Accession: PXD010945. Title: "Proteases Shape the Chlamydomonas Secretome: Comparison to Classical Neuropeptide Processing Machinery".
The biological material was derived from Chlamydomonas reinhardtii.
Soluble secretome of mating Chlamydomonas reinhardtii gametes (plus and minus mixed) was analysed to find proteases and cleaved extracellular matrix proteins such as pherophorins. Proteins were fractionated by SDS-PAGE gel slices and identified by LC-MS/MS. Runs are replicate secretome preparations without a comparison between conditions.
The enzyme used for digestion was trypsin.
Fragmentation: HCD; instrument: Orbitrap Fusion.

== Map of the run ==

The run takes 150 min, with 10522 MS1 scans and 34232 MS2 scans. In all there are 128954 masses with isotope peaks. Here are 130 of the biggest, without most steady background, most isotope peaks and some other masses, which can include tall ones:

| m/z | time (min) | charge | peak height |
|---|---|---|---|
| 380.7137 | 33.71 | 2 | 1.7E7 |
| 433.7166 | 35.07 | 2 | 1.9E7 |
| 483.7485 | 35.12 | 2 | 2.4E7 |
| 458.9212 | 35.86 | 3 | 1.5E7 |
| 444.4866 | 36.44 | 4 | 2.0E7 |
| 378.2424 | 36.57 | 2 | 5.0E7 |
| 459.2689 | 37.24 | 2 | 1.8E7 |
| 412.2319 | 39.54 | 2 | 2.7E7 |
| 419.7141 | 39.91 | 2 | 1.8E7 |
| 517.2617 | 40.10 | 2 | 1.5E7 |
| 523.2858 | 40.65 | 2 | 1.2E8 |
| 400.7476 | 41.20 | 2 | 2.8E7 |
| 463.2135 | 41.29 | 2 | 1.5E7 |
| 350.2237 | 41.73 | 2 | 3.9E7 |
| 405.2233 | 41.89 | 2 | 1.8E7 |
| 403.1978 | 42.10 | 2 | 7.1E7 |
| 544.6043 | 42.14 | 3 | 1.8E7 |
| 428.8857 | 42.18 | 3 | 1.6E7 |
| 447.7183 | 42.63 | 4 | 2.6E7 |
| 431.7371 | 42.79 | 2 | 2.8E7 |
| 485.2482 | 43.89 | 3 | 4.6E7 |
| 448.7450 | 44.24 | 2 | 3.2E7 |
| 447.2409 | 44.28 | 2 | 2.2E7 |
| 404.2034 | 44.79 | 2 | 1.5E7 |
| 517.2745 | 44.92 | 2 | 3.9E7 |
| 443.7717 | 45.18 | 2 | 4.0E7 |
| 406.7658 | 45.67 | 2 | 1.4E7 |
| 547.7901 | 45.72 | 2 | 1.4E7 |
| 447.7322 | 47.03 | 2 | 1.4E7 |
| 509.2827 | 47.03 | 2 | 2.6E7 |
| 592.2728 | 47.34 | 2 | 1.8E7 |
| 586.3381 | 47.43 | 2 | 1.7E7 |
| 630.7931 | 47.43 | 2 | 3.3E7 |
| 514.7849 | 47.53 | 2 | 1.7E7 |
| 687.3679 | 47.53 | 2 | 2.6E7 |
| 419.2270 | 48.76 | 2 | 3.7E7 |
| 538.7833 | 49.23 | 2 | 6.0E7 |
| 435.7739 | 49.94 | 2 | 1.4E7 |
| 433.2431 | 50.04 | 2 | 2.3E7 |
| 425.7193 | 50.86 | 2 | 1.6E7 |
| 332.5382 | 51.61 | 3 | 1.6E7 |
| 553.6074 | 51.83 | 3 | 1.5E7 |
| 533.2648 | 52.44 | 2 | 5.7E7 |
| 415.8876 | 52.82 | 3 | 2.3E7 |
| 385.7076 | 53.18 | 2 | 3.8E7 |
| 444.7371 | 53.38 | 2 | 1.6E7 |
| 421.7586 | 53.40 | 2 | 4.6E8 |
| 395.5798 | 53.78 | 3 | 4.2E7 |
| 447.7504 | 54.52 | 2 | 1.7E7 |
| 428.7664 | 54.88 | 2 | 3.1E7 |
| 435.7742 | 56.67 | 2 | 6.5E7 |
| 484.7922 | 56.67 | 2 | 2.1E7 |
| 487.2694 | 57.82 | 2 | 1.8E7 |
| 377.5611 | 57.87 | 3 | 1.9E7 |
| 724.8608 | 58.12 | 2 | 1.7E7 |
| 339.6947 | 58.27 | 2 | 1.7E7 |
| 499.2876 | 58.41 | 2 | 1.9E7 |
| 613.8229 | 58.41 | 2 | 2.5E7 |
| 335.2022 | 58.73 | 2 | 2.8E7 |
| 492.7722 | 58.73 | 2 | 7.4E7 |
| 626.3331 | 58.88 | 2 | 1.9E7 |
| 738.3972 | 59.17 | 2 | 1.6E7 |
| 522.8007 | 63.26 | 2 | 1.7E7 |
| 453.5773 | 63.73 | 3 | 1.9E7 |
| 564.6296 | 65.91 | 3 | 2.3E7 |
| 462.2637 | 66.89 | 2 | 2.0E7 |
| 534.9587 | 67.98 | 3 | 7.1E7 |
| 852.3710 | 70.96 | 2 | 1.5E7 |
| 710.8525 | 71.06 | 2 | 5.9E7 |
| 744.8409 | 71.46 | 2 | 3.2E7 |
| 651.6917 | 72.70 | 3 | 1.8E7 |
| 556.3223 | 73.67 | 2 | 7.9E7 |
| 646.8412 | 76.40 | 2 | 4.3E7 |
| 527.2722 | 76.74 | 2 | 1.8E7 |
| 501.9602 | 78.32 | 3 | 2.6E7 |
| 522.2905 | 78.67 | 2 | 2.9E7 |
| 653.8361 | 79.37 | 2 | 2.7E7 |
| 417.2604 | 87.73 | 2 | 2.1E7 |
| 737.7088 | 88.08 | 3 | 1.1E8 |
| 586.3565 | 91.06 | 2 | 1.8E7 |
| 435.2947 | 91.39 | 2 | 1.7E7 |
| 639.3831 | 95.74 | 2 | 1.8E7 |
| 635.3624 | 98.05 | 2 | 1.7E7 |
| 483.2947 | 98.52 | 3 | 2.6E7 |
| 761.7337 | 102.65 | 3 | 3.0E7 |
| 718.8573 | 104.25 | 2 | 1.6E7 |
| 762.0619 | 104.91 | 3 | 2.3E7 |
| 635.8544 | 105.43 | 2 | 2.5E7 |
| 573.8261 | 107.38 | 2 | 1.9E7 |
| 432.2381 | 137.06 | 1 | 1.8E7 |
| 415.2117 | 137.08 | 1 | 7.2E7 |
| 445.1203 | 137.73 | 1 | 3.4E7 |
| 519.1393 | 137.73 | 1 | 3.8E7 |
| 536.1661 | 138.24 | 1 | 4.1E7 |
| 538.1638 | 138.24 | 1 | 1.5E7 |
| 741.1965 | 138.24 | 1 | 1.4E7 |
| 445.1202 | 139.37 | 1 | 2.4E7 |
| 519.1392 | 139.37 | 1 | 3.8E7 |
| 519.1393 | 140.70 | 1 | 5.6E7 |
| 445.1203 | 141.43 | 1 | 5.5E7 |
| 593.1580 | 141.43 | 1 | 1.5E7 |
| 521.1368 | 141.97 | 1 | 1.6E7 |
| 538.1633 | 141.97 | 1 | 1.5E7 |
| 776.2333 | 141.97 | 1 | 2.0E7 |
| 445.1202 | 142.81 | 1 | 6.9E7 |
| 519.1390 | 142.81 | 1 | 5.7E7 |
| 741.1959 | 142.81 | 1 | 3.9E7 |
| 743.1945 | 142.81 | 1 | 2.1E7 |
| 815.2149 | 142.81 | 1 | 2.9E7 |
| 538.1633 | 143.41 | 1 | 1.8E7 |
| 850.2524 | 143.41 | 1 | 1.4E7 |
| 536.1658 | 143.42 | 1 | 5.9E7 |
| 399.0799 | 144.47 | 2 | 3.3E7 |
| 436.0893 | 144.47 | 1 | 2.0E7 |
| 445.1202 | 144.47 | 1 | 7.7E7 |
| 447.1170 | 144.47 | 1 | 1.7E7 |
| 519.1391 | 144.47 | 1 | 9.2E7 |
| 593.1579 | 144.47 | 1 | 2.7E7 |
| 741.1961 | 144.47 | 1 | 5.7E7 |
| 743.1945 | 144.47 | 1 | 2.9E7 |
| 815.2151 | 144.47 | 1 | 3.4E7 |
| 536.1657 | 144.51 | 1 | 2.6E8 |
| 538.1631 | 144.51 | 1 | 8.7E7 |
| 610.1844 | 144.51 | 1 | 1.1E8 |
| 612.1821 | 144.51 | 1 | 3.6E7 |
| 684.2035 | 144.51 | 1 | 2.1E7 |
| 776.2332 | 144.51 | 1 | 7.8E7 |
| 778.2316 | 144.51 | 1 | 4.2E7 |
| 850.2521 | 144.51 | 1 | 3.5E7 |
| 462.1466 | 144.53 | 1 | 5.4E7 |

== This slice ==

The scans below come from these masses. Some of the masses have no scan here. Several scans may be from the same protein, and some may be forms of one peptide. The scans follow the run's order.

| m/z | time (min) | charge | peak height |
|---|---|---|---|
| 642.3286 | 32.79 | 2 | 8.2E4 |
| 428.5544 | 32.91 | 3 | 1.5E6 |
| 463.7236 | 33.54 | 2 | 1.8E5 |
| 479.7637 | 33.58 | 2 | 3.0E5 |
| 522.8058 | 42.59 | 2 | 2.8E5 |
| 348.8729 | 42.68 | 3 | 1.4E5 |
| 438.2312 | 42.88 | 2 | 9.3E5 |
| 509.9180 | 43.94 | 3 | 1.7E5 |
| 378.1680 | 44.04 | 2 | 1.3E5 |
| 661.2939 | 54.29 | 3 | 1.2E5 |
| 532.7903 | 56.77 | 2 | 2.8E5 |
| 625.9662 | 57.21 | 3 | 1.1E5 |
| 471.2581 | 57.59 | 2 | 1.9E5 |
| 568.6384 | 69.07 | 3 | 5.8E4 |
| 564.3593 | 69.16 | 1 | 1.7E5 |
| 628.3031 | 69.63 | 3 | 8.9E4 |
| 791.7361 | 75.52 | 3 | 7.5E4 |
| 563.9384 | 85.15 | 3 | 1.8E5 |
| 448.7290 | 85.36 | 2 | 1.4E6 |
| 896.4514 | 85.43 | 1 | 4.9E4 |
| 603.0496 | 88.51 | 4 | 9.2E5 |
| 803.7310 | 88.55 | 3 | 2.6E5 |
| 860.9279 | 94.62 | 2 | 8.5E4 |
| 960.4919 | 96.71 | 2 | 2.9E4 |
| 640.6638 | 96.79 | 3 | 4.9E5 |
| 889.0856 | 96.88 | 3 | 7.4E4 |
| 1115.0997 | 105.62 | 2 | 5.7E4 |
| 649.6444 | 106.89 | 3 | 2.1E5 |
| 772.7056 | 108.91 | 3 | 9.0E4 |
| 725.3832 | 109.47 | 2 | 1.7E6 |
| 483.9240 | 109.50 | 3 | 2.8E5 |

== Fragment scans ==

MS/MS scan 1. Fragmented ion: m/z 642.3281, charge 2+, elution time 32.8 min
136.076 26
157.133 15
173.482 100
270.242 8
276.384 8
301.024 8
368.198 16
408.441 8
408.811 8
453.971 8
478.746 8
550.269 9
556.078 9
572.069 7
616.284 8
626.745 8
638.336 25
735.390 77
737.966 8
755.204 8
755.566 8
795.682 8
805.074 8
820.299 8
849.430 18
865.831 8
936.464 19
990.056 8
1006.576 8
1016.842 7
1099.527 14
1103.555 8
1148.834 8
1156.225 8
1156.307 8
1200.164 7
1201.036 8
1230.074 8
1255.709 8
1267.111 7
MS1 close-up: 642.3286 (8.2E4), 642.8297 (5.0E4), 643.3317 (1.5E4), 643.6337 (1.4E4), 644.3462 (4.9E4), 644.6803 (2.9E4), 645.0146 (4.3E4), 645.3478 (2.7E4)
Annotated peaks:
- y6, 638.336
- y7 +P, 735.390
- y7++, 368.198
- y8 +N, 849.430
- y9 +S, 936.464
- y10 +Y, 1099.527
- y10++, 550.269
- a2, 157.133
- imm Y, 136.076
Match: ALYSNPPTHGAR (0.90)

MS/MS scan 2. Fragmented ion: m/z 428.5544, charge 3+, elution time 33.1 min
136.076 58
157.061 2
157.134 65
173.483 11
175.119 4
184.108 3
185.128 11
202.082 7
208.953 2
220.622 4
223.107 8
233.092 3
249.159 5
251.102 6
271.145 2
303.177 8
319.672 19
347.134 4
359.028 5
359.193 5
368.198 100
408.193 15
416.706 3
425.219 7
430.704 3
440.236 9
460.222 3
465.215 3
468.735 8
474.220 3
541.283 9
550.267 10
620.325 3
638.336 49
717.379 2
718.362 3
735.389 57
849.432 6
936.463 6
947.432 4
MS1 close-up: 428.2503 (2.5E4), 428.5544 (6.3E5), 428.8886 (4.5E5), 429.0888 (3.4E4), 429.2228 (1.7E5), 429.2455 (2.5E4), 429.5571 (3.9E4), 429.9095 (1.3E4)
The same neutral mass as scan 1, in a different charge state and at about the same time. Recurring here: that scan's y6, y7, y7++, y8, y9 and y10++.
Annotated peaks:
- y1 +R, 175.119
- y3 +GA, 303.177
- y4 +H, 440.236
- y4++, 220.622
- y5 +T, 541.283
- y5++, 271.145
- y6 +P, 638.336
- y6++, 319.672
- y7 +P, 735.389
- y7++, 368.198
- y8 +N, 849.432
- y8++, 425.219
- y9 +S, 936.463
- y9++, 468.735
- y10++ +Y, 550.267
- b2 +AL, 185.128
- y6-H2O, 620.325
- y7-H2O, 717.379
- y7-NH3, 718.362
- y7-H2O++, 359.193
- y8-NH3++, 416.706
- y9-NH3++, 460.222
- a2, 157.134
- int(SN), 202.082
- int(YS-CO), 223.107
- int(YS-H2O), 233.092
- int(YS), 251.102
- imm Y, 136.076
Match: ALYSNPPTHGAR (0.99)

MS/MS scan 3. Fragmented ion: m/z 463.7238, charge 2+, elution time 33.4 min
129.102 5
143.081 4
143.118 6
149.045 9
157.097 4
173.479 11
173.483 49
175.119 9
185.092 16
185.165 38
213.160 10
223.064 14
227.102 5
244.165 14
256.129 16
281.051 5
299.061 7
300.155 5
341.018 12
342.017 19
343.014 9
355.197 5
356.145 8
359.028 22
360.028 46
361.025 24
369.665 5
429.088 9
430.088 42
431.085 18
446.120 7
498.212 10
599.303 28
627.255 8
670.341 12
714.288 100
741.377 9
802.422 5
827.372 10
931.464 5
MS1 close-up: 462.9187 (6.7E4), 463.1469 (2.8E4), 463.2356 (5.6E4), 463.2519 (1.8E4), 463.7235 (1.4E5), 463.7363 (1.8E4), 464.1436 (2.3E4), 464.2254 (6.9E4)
Annotated peaks:
- y1 +R, 175.119
- y3 +C[Carbamidomethyl]Y, 498.212
- y4 +E, 627.255
- y5 +S, 714.288
- y6 +L, 827.372
- b2 +VL, 213.160
- a2, 185.165
Match: VLSEC[Carbamidomethyl]YR (0.99)

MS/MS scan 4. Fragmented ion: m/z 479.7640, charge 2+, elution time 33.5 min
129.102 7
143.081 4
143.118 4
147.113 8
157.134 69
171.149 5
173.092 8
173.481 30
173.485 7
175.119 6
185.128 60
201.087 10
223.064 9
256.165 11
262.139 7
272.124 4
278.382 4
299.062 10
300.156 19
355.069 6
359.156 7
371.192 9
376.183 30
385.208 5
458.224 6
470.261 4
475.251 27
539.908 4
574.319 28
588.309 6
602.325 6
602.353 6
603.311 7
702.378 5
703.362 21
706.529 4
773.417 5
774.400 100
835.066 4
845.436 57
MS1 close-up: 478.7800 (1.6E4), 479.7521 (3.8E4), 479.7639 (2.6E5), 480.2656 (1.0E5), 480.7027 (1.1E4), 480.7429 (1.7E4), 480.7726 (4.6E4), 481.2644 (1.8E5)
Annotated peaks:
- y1 +K, 147.113
- y2 +D, 262.139
- y3 +N, 376.183
- y4 +V, 475.251
- y5 +V, 574.319
- y6 +E, 703.362
- y7 +A, 774.400
- y8 +A, 845.436
- b2 +IA, 185.128
- b3 +A, 256.165
- b4 +E, 385.208
- y1-H2O, 129.102
- y3-NH3, 359.156
- y4-NH3, 458.224
- a2, 157.134
- int(AA), 143.081
- int(AE-CO), 173.092
- int(AE), 201.087
- int(AAE), 272.124
- int(AEV), 300.156
- int(AAEV), 371.192
Match: IAAEVVNDK (0.99)

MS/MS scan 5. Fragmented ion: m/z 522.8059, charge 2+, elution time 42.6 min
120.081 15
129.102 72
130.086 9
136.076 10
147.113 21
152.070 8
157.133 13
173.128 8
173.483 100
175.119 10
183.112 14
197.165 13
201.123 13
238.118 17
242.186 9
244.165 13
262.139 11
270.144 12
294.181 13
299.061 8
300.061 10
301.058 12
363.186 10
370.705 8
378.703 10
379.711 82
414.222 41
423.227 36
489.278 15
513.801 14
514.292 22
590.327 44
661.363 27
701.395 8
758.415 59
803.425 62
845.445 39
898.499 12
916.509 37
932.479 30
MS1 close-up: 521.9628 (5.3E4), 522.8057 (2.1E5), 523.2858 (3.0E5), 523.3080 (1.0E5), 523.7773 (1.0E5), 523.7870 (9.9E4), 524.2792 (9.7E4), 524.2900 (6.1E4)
Annotated peaks:
- y1 +K, 147.113
- y2 +D, 262.139
- y3 +T, 363.186
- y7, 803.425
- y8 +I, 916.509
- b2 +KI, 242.186
- b8, 898.499
- y1-H2O, 129.102
- y1-NH3, 130.086
- p-H2O++, 513.801
- p-NH3++, 514.292
Match: KINVNLTDK (0.99)

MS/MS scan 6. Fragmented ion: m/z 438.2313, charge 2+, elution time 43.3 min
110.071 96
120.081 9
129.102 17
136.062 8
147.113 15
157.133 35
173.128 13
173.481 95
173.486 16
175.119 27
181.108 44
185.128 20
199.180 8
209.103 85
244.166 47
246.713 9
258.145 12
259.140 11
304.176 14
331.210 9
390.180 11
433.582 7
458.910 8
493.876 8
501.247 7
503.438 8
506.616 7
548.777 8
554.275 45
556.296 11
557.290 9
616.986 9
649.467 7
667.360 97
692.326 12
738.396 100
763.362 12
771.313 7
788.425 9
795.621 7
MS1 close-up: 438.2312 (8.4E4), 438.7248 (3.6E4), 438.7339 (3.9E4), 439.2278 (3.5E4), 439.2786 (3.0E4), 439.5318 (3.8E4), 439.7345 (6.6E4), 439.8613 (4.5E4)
Annotated peaks:
- y1 +R, 175.119
- y4 +FMT, 554.275
- y5 +I, 667.360
- y6 +A, 738.396
- b2 +HA, 209.103
- y2-NH3, 259.140
- y3-NH3, 390.180
- b3-H2O, 304.176
- a2, 181.108
- int(AI-CO), 157.133
- int(AI), 185.128
- imm H, 110.071
- imm F, 120.081
Match: HAIFMTR (0.99)

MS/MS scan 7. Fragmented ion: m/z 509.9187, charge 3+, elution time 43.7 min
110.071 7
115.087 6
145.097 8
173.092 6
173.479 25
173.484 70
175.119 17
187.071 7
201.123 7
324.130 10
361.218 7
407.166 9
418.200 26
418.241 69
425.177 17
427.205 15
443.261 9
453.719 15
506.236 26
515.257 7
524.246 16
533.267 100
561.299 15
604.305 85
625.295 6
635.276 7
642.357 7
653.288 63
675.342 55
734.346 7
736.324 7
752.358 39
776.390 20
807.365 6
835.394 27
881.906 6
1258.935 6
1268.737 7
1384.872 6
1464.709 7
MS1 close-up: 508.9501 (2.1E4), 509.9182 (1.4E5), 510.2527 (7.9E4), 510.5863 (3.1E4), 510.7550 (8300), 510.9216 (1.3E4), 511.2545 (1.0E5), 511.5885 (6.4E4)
Annotated peaks:
- y1 +R, 175.119
- y3 +SV, 361.218
- y4 +G, 418.241
- y5 +D, 533.267
- y6 +A, 604.305
- y7 +A, 675.342
- y8 +T, 776.390
- b2 +DA, 187.071
- b3 +H, 324.130
- b4 +T, 425.177
- b5 +V, 524.246
- b6 +E, 653.288
- b7 +V, 752.358
- b8++ +T, 427.205
- y5-H2O, 515.257
- b4-H2O, 407.166
- b5-H2O, 506.236
- b6-H2O, 635.276
- b7-H2O, 734.346
- b8-H2O, 835.394
- b8-H2O++, 418.200
- b9-H2O++, 453.719
- a6, 625.295
- int(TA-CO), 145.097
- int(TA), 173.092
- int(TV), 201.123
- imm H, 110.071
Match: DAHTVEVTAADGSVR (0.99)

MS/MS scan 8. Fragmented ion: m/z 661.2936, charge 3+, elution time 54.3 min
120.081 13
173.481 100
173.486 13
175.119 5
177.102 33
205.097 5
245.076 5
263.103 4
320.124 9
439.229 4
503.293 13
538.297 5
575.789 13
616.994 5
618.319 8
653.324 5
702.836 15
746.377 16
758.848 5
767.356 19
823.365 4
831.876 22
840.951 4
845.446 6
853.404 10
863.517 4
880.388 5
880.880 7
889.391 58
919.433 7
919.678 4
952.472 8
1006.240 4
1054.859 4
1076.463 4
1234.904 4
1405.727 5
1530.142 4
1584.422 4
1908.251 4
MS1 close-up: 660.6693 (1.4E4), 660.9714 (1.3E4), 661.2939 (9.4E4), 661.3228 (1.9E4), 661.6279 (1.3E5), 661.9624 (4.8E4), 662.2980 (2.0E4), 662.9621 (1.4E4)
Annotated peaks:
- y1 +R, 175.119
- y4 +NLT, 503.293
- y5 +D, 618.319
- y6 +Q, 746.377
- y7 +V, 845.446
- y11++, 702.836
- y12++ +E, 767.356
- y13++ +E, 831.876
- y14++ +D, 889.391
- b2 +GF, 205.097
- b3 +D, 320.124
- y12-NH3++, 758.848
- y13-NH3++, 823.365
- y14-H2O++, 880.388
- y14-NH3++, 880.880
- a2, 177.102
- int(DE), 245.076
- int(FD), 263.103
- imm F, 120.081
Match: GFDEEC[Carbamidomethyl]RDQVQDNLTR (0.99)

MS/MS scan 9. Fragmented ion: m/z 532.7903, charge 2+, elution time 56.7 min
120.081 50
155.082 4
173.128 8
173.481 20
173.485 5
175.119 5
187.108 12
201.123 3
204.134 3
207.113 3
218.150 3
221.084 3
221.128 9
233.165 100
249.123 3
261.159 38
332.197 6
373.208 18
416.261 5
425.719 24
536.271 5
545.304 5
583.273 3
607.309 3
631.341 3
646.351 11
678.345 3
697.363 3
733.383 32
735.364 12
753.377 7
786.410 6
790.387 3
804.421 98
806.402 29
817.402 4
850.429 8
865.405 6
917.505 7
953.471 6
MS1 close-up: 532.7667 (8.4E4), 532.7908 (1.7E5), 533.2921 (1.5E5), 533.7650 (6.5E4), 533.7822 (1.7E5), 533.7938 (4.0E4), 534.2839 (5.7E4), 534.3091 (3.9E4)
Annotated peaks:
- y1 +R, 175.119
- y3 +QL, 416.261
- y4 +E, 545.304
- y5 +T, 646.351
- y6 +S, 733.383
- y7 +A, 804.421
- y8 +L, 917.505
- b2 +FL, 261.159
- b3 +A, 332.197
- y7-H2O, 786.410
- a2, 233.165
- imm F, 120.081
Match: FLASTEQLR (0.99)
Probable co-eluting peptide: LFAGAAYPEK (2+), giving y3 373.208, y4 536.271, y5 607.309, y6 678.345, y7 735.364, y8 806.402, y9 953.471

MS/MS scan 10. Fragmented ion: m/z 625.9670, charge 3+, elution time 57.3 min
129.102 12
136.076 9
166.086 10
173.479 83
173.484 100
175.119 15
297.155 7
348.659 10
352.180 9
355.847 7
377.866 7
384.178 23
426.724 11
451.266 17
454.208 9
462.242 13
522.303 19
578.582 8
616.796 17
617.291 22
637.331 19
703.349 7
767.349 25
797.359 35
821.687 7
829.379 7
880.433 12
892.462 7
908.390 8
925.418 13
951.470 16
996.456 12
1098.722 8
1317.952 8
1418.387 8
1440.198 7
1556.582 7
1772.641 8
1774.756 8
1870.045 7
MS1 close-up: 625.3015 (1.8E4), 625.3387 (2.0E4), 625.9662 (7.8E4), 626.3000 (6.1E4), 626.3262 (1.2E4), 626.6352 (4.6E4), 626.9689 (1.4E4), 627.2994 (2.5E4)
Annotated peaks: no ion series assigned
Match: no peptide assigned

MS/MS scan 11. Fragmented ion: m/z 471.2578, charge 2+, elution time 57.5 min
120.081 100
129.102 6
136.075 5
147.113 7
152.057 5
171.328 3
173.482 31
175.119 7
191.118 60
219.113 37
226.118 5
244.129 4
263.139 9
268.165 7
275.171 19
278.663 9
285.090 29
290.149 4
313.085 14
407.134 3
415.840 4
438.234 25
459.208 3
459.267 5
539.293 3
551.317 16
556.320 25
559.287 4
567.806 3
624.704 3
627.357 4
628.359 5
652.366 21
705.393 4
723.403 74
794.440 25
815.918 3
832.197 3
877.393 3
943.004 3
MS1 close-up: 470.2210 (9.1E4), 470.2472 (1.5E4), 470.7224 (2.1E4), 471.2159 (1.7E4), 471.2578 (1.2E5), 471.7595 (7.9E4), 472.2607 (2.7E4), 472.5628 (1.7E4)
Annotated peaks:
- y1 +K, 147.113
- y3 +GA, 275.171
- y4 +Y, 438.234
- y5 +L, 551.317
- y6 +T, 652.366
- y7 +A, 723.403
- y8 +A, 794.440
- b2 +FA, 219.113
- b3 +A, 290.149
- y1-H2O, 129.102
- y7-H2O, 705.393
- a2, 191.118
- int(AAT-H2O), 226.118
- int(AAT), 244.129
- imm F, 120.081
- imm Y, 136.075
Match: FAATLYGAK (0.99)

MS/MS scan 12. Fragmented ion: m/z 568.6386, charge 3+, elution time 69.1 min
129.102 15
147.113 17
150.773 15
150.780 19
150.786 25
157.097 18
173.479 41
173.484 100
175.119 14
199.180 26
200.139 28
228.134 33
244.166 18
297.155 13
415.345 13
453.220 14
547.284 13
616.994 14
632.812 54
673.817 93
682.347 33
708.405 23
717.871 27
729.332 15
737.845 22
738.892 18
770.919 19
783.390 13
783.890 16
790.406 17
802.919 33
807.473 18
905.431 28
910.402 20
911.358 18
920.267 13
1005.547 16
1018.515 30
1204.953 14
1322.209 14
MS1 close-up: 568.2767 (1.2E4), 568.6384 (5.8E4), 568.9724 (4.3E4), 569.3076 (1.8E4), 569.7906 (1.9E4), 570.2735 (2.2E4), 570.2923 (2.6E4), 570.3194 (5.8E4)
Annotated peaks:
- y1 +R, 175.119
- y5, 547.284
- y7 +DK, 790.406
- y8 +N[Deamidated], 905.431
- y8++, 453.220
- y9 +L, 1018.515
- y11++ +M[Oxidation]V, 632.812
- y12++ +V, 682.347
- y13++ +L, 738.892
- y15++ +GA, 802.919
- b2 +VG, 157.097
- b3 +A, 228.134
- y15-CH4SO++, 770.919
- a2, 129.102
- a3, 200.139
Match: VGALVM[Oxidation]VLN[Deamidated]DKEAATR (0.99)

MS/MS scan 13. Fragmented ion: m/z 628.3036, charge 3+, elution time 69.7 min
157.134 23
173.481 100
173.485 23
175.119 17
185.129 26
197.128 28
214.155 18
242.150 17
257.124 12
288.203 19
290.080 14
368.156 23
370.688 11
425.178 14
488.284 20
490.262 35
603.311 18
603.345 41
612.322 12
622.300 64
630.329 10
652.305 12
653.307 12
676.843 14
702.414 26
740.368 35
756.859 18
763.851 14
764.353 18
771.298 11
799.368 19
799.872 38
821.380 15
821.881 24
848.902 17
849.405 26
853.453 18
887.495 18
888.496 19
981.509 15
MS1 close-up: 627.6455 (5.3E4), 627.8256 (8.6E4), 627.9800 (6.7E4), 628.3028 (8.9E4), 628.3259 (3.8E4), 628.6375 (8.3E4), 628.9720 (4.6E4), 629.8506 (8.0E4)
Annotated peaks:
- y1 +R, 175.119
- y2 +L, 288.203
- y4 +AE, 488.284
- y5 +D, 603.311
- y6 +H, 740.368
- y6++, 370.688
- y7 +I, 853.453
- y8 +Q, 981.509
- y10++ +EI, 612.322
- y11++ +E, 676.843
- y12++ +C[Carbamidomethyl], 756.859
- y13++ +E, 821.380
- b2 +QL, 242.150
- b6-H2O, 771.298
- a2, 214.155
- p-H2O+++, 622.300
- y13++ 13C, 821.881
Match: QLEC[Carbamidomethyl]EEIQIHDAELR (0.99)

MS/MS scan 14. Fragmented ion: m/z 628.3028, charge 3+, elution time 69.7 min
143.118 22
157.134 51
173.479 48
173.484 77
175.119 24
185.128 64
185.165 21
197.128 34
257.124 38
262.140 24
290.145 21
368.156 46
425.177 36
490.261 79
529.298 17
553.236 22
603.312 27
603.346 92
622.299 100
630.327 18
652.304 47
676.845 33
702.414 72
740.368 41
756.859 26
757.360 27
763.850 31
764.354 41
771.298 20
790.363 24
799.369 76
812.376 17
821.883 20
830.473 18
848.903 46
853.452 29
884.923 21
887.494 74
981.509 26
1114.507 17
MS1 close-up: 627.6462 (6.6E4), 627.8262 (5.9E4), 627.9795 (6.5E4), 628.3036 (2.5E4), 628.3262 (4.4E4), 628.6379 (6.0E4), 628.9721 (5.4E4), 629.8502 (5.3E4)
The same precursor as scan 13 and at about the same time. Shared peaks include that scan's y1, y5, y6, y7, y8, y11++ and y12++.
Annotated peaks:
- y1 +R, 175.119
- y5, 603.312
- y6 +H, 740.368
- y7 +I, 853.452
- y8 +Q, 981.509
- y11++ +EEI, 676.845
- y12++ +C[Carbamidomethyl], 756.859
- y13-H2O++, 812.376
- b6-H2O, 771.298
- p-H2O+++, 622.299
- y12++ 13C, 757.360
Match: QLEC[Carbamidomethyl]EEIQIHDAELR (0.99)

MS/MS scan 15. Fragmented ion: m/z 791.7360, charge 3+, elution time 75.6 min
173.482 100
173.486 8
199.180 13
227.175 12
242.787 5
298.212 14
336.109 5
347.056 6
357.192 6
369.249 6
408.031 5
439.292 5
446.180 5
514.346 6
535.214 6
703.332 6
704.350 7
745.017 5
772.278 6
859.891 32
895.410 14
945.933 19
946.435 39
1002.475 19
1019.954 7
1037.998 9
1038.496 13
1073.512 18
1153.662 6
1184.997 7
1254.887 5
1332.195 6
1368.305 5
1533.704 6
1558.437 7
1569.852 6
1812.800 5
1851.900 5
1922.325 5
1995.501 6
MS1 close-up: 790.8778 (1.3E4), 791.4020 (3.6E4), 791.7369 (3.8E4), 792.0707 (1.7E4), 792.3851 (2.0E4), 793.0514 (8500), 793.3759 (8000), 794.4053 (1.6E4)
Annotated peaks:
- y7, 704.350
- y15, 1533.704
- y18++ +GGA, 859.891
- y19++ +A, 895.410
- y20++ +T, 945.933
- y21++ +L, 1002.475
- y22++ +A, 1037.998
- y23++ +A, 1073.512
- b2 +LL, 227.175
- b3 +A, 298.212
- b4 +A, 369.249
- y4-NH3, 446.180
- a2, 199.180
- y20++ 13C, 946.435
- y22++ 13C, 1038.496
Match: LLAALTAGGAEGEGKEEAAAVC[Carbamidomethyl]AGR picked at isotope +1 (0.90)

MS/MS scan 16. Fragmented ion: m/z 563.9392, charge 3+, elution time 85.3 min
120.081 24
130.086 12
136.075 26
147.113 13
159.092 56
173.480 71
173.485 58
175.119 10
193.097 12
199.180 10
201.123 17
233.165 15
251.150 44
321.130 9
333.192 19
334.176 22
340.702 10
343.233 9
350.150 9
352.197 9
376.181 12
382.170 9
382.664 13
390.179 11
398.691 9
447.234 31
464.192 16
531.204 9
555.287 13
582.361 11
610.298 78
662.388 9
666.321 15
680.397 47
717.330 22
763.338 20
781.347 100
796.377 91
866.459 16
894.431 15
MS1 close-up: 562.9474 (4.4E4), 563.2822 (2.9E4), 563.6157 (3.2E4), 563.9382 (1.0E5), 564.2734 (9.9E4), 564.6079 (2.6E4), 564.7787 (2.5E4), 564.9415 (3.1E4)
Annotated peaks:
- y1 +K, 147.113
- y2 +W, 333.192
- y3 +N, 447.234
- y4 +Y, 610.298
- y5 +W, 796.377
- y5++, 398.691
- b2 +LH, 251.150
- b3 +T, 352.197
- b6 +EGQ, 666.321
- b7 +D, 781.347
- b8 +I, 894.431
- y1-NH3, 130.086
- y5-NH3++, 390.179
- b7-H2O, 763.338
- b7-H2O++, 382.170
- b7-NH3++, 382.664
- int(WY), 350.150
- int(WYN), 464.192
- imm Y, 136.075
- imm W, 159.092
Match: LHTEGQDIWYNWK (0.99)

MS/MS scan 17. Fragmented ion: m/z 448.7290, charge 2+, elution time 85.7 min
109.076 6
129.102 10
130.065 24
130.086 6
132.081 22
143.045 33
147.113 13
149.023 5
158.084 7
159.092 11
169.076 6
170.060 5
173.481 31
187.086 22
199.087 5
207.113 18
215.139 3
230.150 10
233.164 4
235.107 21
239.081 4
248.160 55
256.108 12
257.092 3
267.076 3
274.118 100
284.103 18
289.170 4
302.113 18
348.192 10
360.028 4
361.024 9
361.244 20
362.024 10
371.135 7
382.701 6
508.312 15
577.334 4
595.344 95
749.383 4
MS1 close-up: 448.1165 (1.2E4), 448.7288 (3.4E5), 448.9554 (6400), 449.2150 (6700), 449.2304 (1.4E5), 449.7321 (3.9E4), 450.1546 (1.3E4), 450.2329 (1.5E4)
Annotated peaks:
- y1 +K, 147.113
- y2 +T, 248.160
- y3 +I, 361.244
- y4 +F, 508.312
- y5 +S, 595.344
- b2 +DW, 302.113
- y1-H2O, 129.102
- y1-NH3, 130.086
- y2-H2O, 230.150
- y5-H2O, 577.334
- y5-H2O++, 289.170
- y6-NH3++, 382.701
- b2-H2O, 284.103
- b3-H2O, 371.135
- a2, 274.118
- int(SF-CO), 207.113
- int(IT), 215.139
- int(SF), 235.107
- int(SFI), 348.192
- imm W, 159.092
Match: DWSFITK (0.99)

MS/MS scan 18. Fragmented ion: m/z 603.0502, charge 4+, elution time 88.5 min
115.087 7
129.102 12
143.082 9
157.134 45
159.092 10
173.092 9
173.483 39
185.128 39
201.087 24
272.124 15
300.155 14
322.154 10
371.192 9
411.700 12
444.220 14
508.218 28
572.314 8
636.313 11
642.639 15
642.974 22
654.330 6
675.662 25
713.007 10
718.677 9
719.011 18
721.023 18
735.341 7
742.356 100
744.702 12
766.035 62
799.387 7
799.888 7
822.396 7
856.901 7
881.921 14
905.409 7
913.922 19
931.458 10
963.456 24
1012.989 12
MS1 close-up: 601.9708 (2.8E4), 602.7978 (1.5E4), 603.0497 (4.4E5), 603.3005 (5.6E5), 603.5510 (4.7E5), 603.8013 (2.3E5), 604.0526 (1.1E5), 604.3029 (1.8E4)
Annotated peaks:
- y2 +M[Oxidation]R, 322.154
- y4 +GE, 508.218
- y5 +K, 636.313
- y6 +W, 822.396
- y6++, 411.700
- y11++, 735.341
- y12++ +K, 799.387
- y13++ +D, 856.901
- y14++ +N, 913.922
- y15++ +V, 963.456
- y15+++, 642.639
- y16++ +V, 1012.989
- y16+++, 675.662
- y17+++ +E, 718.677
- y18+++ +A, 742.356
- y19+++ +A, 766.035
- b2 +IA, 185.128
- y4-CH4SO, 444.220
- y5-CH4SO, 572.314
- y14-CH4SO++, 881.921
- y14-NH3++, 905.409
- y15-CH4SO++, 931.458
- a2, 157.134
- int(AA-CO), 115.087
- int(AA), 143.082
- int(AE-CO), 173.092
- int(AE), 201.087
- int(AAE), 272.124
- int(AEV), 300.155
- int(AAEV), 371.192
- imm W, 159.092
- y15+++ 13C, 642.974
- y17+++ 13C, 719.011
- y12++ 13C, 799.888
Match: IAAEVVNDKELFEEWKGEM[Oxidation]R (0.99)

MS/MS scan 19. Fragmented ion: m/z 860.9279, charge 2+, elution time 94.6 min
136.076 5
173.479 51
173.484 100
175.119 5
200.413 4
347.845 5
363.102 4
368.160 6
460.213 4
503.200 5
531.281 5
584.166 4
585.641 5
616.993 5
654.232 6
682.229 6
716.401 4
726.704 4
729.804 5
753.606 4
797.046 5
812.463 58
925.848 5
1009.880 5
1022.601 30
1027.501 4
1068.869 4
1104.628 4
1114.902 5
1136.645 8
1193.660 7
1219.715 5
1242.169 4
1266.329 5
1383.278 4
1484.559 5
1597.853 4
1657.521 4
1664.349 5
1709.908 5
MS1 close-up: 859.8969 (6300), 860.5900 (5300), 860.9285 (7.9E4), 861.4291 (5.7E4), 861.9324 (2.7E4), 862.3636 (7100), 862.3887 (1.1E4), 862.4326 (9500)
Annotated peaks:
- y1 +R, 175.119
- y8, 812.463
- y10 +PI, 1022.601
- y11 +N, 1136.645
- y12 +G, 1193.660
- b3 +FYG, 368.160
- b6-NH3, 682.229
- imm Y, 136.076
Match: FYGC[Carbamidomethyl]GNPIPAGIEGLR (0.90)

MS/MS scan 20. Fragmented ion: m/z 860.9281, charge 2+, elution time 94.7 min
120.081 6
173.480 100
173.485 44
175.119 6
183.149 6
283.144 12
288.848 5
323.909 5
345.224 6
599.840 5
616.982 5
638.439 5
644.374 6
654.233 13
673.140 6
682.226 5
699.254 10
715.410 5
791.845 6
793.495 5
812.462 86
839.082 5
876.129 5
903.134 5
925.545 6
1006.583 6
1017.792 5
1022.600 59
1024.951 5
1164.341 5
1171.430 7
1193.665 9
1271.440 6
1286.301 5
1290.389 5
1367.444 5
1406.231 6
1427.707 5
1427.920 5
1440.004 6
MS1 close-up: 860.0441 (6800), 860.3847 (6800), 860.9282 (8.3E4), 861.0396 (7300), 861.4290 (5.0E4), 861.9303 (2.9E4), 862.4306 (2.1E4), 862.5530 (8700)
Same precursor as scan 19 and at about the same time. The peaks in common include scan 19's y1, y8, y10 and y12.
Annotated peaks:
- y1 +R, 175.119
- y3 +GL, 345.224
- y6 +GIE, 644.374
- y7 +A, 715.410
- y8 +P, 812.462
- y9 +I, 925.545
- y10 +P, 1022.600
- y12 +GN, 1193.665
- b6, 699.254
- b6-NH3, 682.226
- a2, 283.144
- imm F, 120.081
Match: FYGC[Carbamidomethyl]GNPIPAGIEGLR (0.99)

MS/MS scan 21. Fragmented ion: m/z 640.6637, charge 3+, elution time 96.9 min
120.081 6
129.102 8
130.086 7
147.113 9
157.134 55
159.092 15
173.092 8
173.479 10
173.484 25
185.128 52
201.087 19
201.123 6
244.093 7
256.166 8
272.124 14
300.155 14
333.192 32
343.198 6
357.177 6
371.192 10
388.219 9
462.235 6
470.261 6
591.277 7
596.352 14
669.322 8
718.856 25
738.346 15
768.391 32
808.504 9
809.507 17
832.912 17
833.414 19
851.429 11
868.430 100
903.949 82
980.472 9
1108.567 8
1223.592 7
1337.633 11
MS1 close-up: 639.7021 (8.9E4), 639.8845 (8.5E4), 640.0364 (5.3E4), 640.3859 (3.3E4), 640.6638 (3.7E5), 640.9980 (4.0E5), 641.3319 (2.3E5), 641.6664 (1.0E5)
Relative to scan 4, this peptide measures about 961.46 Da heavier. Shared peaks include that scan's b2, b3 and y1. Moved by the same mass: that scan's y2 to 1223.592 (y9 here), y3 to 1337.633 (y10 here).
Annotated peaks:
- y1 +K, 147.113
- y2 +W, 333.192
- y3 +E, 462.235
- y4 +E, 591.277
- y5 +F, 738.346
- y6 +L, 851.429
- y7 +E, 980.472
- y8 +K, 1108.567
- y9 +D, 1223.592
- y10 +N, 1337.633
- y10++, 669.322
- y11++ +V, 718.856
- y12++ +V, 768.391
- y13++ +E, 832.912
- y14++ +A, 868.430
- y15++ +A, 903.949
- b2 +IA, 185.128
- b3 +A, 256.166
- y1-H2O, 129.102
- y1-NH3, 130.086
- y6-H2O, 833.414
- a2, 157.134
- int(AE-CO), 173.092
- int(AE), 201.087
- int(AAE), 272.124
- int(AEV), 300.155
- int(AAEV), 371.192
- imm F, 120.081
- imm W, 159.092
Match: IAAEVVNDKELFEEWK (0.99)
Probable co-eluting peptide: GADLIVIPAGVPR (2+), giving b3 244.093, b4 357.177, b5 470.261, y6 596.352, y8 808.504

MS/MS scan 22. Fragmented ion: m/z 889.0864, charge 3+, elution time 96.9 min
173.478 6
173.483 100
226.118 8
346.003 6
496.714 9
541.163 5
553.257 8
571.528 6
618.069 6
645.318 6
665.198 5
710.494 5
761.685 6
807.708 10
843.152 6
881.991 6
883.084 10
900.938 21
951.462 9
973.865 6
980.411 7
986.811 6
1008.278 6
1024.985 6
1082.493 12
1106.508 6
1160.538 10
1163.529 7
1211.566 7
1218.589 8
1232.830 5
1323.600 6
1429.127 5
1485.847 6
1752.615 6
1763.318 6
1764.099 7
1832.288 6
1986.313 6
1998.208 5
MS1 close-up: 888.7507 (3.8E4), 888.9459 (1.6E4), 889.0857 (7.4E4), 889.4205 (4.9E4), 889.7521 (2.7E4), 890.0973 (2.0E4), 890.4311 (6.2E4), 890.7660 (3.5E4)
Annotated peaks:
- y10, 1163.529
- y16++, 900.938
- y17++ +T, 951.462
- y18++ +M[Oxidation], 1024.985
- y19++ +D, 1082.493
- y22+++ +TGV, 807.708
- b12, 1160.538
- b3-H2O, 226.118
- p-NH3+++, 883.084
Match: GSVTGVDM[Oxidation]TPAQLEVAISHADAYC[Carbamidomethyl]R picked at isotope +1 (0.90)

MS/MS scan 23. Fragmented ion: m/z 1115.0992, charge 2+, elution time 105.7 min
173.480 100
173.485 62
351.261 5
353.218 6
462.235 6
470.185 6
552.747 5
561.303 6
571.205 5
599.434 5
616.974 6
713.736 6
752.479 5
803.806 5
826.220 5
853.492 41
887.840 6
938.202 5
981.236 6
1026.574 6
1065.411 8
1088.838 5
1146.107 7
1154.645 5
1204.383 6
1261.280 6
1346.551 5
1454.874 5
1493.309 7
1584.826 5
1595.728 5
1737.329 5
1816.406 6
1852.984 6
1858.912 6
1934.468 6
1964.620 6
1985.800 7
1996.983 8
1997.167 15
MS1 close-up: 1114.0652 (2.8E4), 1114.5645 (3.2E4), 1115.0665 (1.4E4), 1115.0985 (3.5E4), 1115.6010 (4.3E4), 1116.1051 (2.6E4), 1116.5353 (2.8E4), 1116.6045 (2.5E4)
Annotated peaks:
- y8, 853.492
- y11 +TTV, 1154.645
- b4, 462.235
- b5 +V, 561.303
Match: YINAVTGQEVTTVPPALAWAK (0.60); alternatively anything else (0.40)

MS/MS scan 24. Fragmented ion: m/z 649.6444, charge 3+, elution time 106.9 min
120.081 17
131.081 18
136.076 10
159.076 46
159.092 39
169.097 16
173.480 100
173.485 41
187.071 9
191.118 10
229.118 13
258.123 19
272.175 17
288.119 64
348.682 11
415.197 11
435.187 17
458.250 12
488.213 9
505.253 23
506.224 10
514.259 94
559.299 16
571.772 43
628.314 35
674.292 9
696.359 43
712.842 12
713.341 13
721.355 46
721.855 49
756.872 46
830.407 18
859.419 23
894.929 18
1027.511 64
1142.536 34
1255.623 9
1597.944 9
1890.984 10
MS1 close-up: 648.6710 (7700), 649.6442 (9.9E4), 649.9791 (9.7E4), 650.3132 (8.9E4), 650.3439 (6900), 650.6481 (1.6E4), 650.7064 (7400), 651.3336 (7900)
Annotated peaks:
- y3 +PWR, 458.250
- y4 +T, 559.299
- y5 +H, 696.359
- y5++, 348.682
- y6 +Y, 859.419
- y8 +PA, 1027.511
- y8++, 514.259
- y9 +D, 1142.536
- y9++, 571.772
- y10 +I, 1255.623
- y10++, 628.314
- y11++ +W, 721.355
- y12++ +A, 756.872
- y13++ +F, 830.407
- y14++ +E, 894.929
- b2 +TG, 159.076
- b3 +E, 288.119
- b4 +F, 435.187
- b5 +A, 506.224
- y8-H2O++, 505.253
- y11-NH3++, 712.842
- b5-H2O, 488.213
- b6-H2O, 674.292
- a2, 131.081
- int(PA), 169.097
- int(GE), 187.071
- int(ID), 229.118
- int(AW), 258.123
- int(WID), 415.197
- imm F, 120.081
- imm Y, 136.076
- imm W, 159.092
- y11-NH3++ 13C, 713.341
- y11++ 13C, 721.855
Match: TGEFAWIDPAYHTPWR (0.99)

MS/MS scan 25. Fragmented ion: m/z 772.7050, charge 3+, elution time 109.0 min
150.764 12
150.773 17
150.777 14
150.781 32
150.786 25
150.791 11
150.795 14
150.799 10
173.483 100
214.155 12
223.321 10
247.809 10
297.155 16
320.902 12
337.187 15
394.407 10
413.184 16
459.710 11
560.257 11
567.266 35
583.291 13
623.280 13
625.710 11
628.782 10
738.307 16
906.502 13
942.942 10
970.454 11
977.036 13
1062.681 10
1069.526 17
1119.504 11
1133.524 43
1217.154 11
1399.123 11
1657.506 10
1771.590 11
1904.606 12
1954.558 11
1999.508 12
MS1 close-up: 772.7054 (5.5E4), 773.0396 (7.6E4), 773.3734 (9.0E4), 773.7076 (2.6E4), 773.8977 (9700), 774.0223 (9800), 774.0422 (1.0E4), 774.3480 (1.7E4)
Annotated peaks:
- y5, 623.280
- y6 +D, 738.307
- y10, 1133.524
- y10++, 567.266
- y10-CH4SO, 1069.526
- b4-NH3, 413.184
- b5-NH3, 560.257
- a2, 214.155
- int(PAQ), 297.155
Match: QIGMFSFTGLTPAQVDNM[Oxidation]TNK (0.60); alternatively anything else (0.40)

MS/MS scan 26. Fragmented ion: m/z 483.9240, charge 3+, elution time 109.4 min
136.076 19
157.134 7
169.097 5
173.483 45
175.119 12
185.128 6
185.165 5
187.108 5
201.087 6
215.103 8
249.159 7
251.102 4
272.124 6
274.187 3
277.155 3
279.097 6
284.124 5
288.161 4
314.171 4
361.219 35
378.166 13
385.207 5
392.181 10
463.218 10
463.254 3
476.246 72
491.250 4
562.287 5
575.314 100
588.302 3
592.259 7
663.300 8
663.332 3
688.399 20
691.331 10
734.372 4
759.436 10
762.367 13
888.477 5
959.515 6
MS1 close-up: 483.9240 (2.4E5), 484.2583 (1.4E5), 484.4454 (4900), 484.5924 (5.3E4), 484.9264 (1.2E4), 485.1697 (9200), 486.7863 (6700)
Annotated peaks:
- y1 +R, 175.119
- y2 +V, 274.187
- y3 +S, 361.219
- y4 +D, 476.246
- y5 +V, 575.314
- y5++, 288.161
- y6 +I, 688.399
- y7 +A, 759.436
- y8 +E, 888.477
- y9 +A, 959.515
- b2 +VD, 215.103
- b3 +Y, 378.166
- b4 +L, 491.250
- b5 +A, 562.287
- b6 +E, 691.331
- b7 +A, 762.367
- a2, 187.108
- a4, 463.254
- a6, 663.332
- a7, 734.372
- int(LA-CO), 157.134
- int(LA), 185.128
- int(AE), 201.087
- int(YL-CO), 249.159
- int(DY-CO), 251.102
- int(AEA), 272.124
- int(YL), 277.155
- int(DY), 279.097
- int(LAE), 314.171
- int(LAEA), 385.207
- int(DYL), 392.181
- int(DYLA), 463.218
- imm Y, 136.076
Match: VDYLAEAIVDSVR (0.99)

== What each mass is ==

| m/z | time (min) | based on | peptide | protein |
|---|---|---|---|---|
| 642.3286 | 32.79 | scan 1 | ALYSNPPTHGAR | Aspartate aminotransferase (A8I263) |
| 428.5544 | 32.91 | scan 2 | ALYSNPPTHGAR | Aspartate aminotransferase (A8I263) |
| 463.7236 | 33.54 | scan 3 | VLSEC[Carbamidomethyl]YR | Arsenite methyltransferase (A0A2K3D7F7) |
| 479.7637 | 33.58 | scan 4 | IAAEVVNDK | Aspartate aminotransferase (A8I263) |
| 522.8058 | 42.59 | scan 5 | KINVNLTDK | EZY9 |
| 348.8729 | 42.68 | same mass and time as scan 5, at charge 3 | KINVNLTDK | EZY9 |
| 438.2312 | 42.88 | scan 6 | HAIFMTR | Aspartate aminotransferase (A8I263) |
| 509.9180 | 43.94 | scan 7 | DAHTVEVTAADGSVR | glutathione-disulfide reductase (A0A2K3DMT3) |
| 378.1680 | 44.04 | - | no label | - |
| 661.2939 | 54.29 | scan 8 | GFDEEC[Carbamidomethyl]RDQVQDNLTR | glutathione-disulfide reductase (A0A2K3DMT3) |
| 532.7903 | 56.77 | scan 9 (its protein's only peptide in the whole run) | FLASTEQLR | Proteasome assembly chaperone 2 (A0A2K3DEW0) (rests on one peptide) |
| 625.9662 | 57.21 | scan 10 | no label | - |
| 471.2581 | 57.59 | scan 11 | FAATLYGAK | glutathione-disulfide reductase (A0A2K3DMT3) |
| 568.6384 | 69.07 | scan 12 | VGALVM[Oxidation]VLN[Deamidated]DKEAATR | Aspartate aminotransferase (A8I263) |
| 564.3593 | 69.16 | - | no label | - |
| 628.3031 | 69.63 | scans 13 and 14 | QLEC[Carbamidomethyl]EEIQIHDAELR | Arsenite methyltransferase (A0A2K3D7F7) |
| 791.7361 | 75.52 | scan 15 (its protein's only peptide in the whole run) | LLAALTAGGAEGEGKEEAAAVC[Carbamidomethyl]AGR picked at isotope +1 | Proteasome assembly chaperone 2 (A0A2K3DEW0) (rests on one peptide) |
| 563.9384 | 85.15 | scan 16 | LHTEGQDIWYNWK | EZY9 |
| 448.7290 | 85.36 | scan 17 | DWSFITK | Aspartate aminotransferase (A8I263) |
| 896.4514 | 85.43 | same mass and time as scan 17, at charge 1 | DWSFITK | Aspartate aminotransferase (A8I263) |
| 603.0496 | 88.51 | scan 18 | IAAEVVNDKELFEEWKGEM[Oxidation]R | Aspartate aminotransferase (A8I263) |
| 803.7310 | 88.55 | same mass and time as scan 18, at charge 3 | IAAEVVNDKELFEEWKGEM[Oxidation]R | Aspartate aminotransferase (A8I263) |
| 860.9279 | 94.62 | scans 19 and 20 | FYGC[Carbamidomethyl]GNPIPAGIEGLR | Arsenite methyltransferase (A0A2K3D7F7) |
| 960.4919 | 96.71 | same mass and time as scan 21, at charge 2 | IAAEVVNDKELFEEWK | Aspartate aminotransferase (A8I263) |
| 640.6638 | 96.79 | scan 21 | IAAEVVNDKELFEEWK | Aspartate aminotransferase (A8I263) |
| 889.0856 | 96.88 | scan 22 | GSVTGVDM[Oxidation]TPAQLEVAISHADAYC[Carbamidomethyl]R picked at isotope +1 | Arsenite methyltransferase (A0A2K3D7F7) |
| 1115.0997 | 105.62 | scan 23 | YINAVTGQEVTTVPPALAWAK (uncertain) | EZY9, if the peptide is right |
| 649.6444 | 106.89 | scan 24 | TGEFAWIDPAYHTPWR | EZY9 |
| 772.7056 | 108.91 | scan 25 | QIGMFSFTGLTPAQVDNM[Oxidation]TNK (uncertain) | Aspartate aminotransferase (A8I263), if the peptide is right |
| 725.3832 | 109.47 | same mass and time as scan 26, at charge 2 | VDYLAEAIVDSVR | Aspartate aminotransferase (A8I263) |
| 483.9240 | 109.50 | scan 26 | VDYLAEAIVDSVR | Aspartate aminotransferase (A8I263) |

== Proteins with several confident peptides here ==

- Scans 1, 2, 4, 6, 12, 17, 18, 21 and 26: 8 peptides of Aspartate aminotransferase (CHLRE_02g097900v5, A8I263). These scans cover residues 284-299, 310-341, 366-372, 394-400 and 414-426 of its 428 residues. Scan 25 may belong here too.
- Scans 3, 13, 14, 19, 20 and 22: 4 peptides of Arsenite methyltransferase (CHLRE_11g467612v5, A0A2K3D7F7). These scans cover residues 110-125, 148-172, 220-226 and 283-297 of its 418 residues.
- Scans 5, 16 and 24: 3 peptides of Zygote-specific Zys3 like protein (EZY9, A2PZC0). These scans cover residues 24-32, 227-239 and 272-287 of its 355 residues. Scan 23 may belong here too.
- Scans 7, 8 and 11: 3 peptides of glutathione-disulfide reductase (CHLRE_06g262100v5, A0A2K3DMT3). These scans cover residues 22-30, 137-151 and 232-247 of its 493 residues.
- Scans 9 and 15: 2 peptides of Proteasome assembly chaperone 2 (CHLRE_09g399589v5, A0A2K3DEW0). These scans cover residues 144-152 and 259-283 of its 313 residues.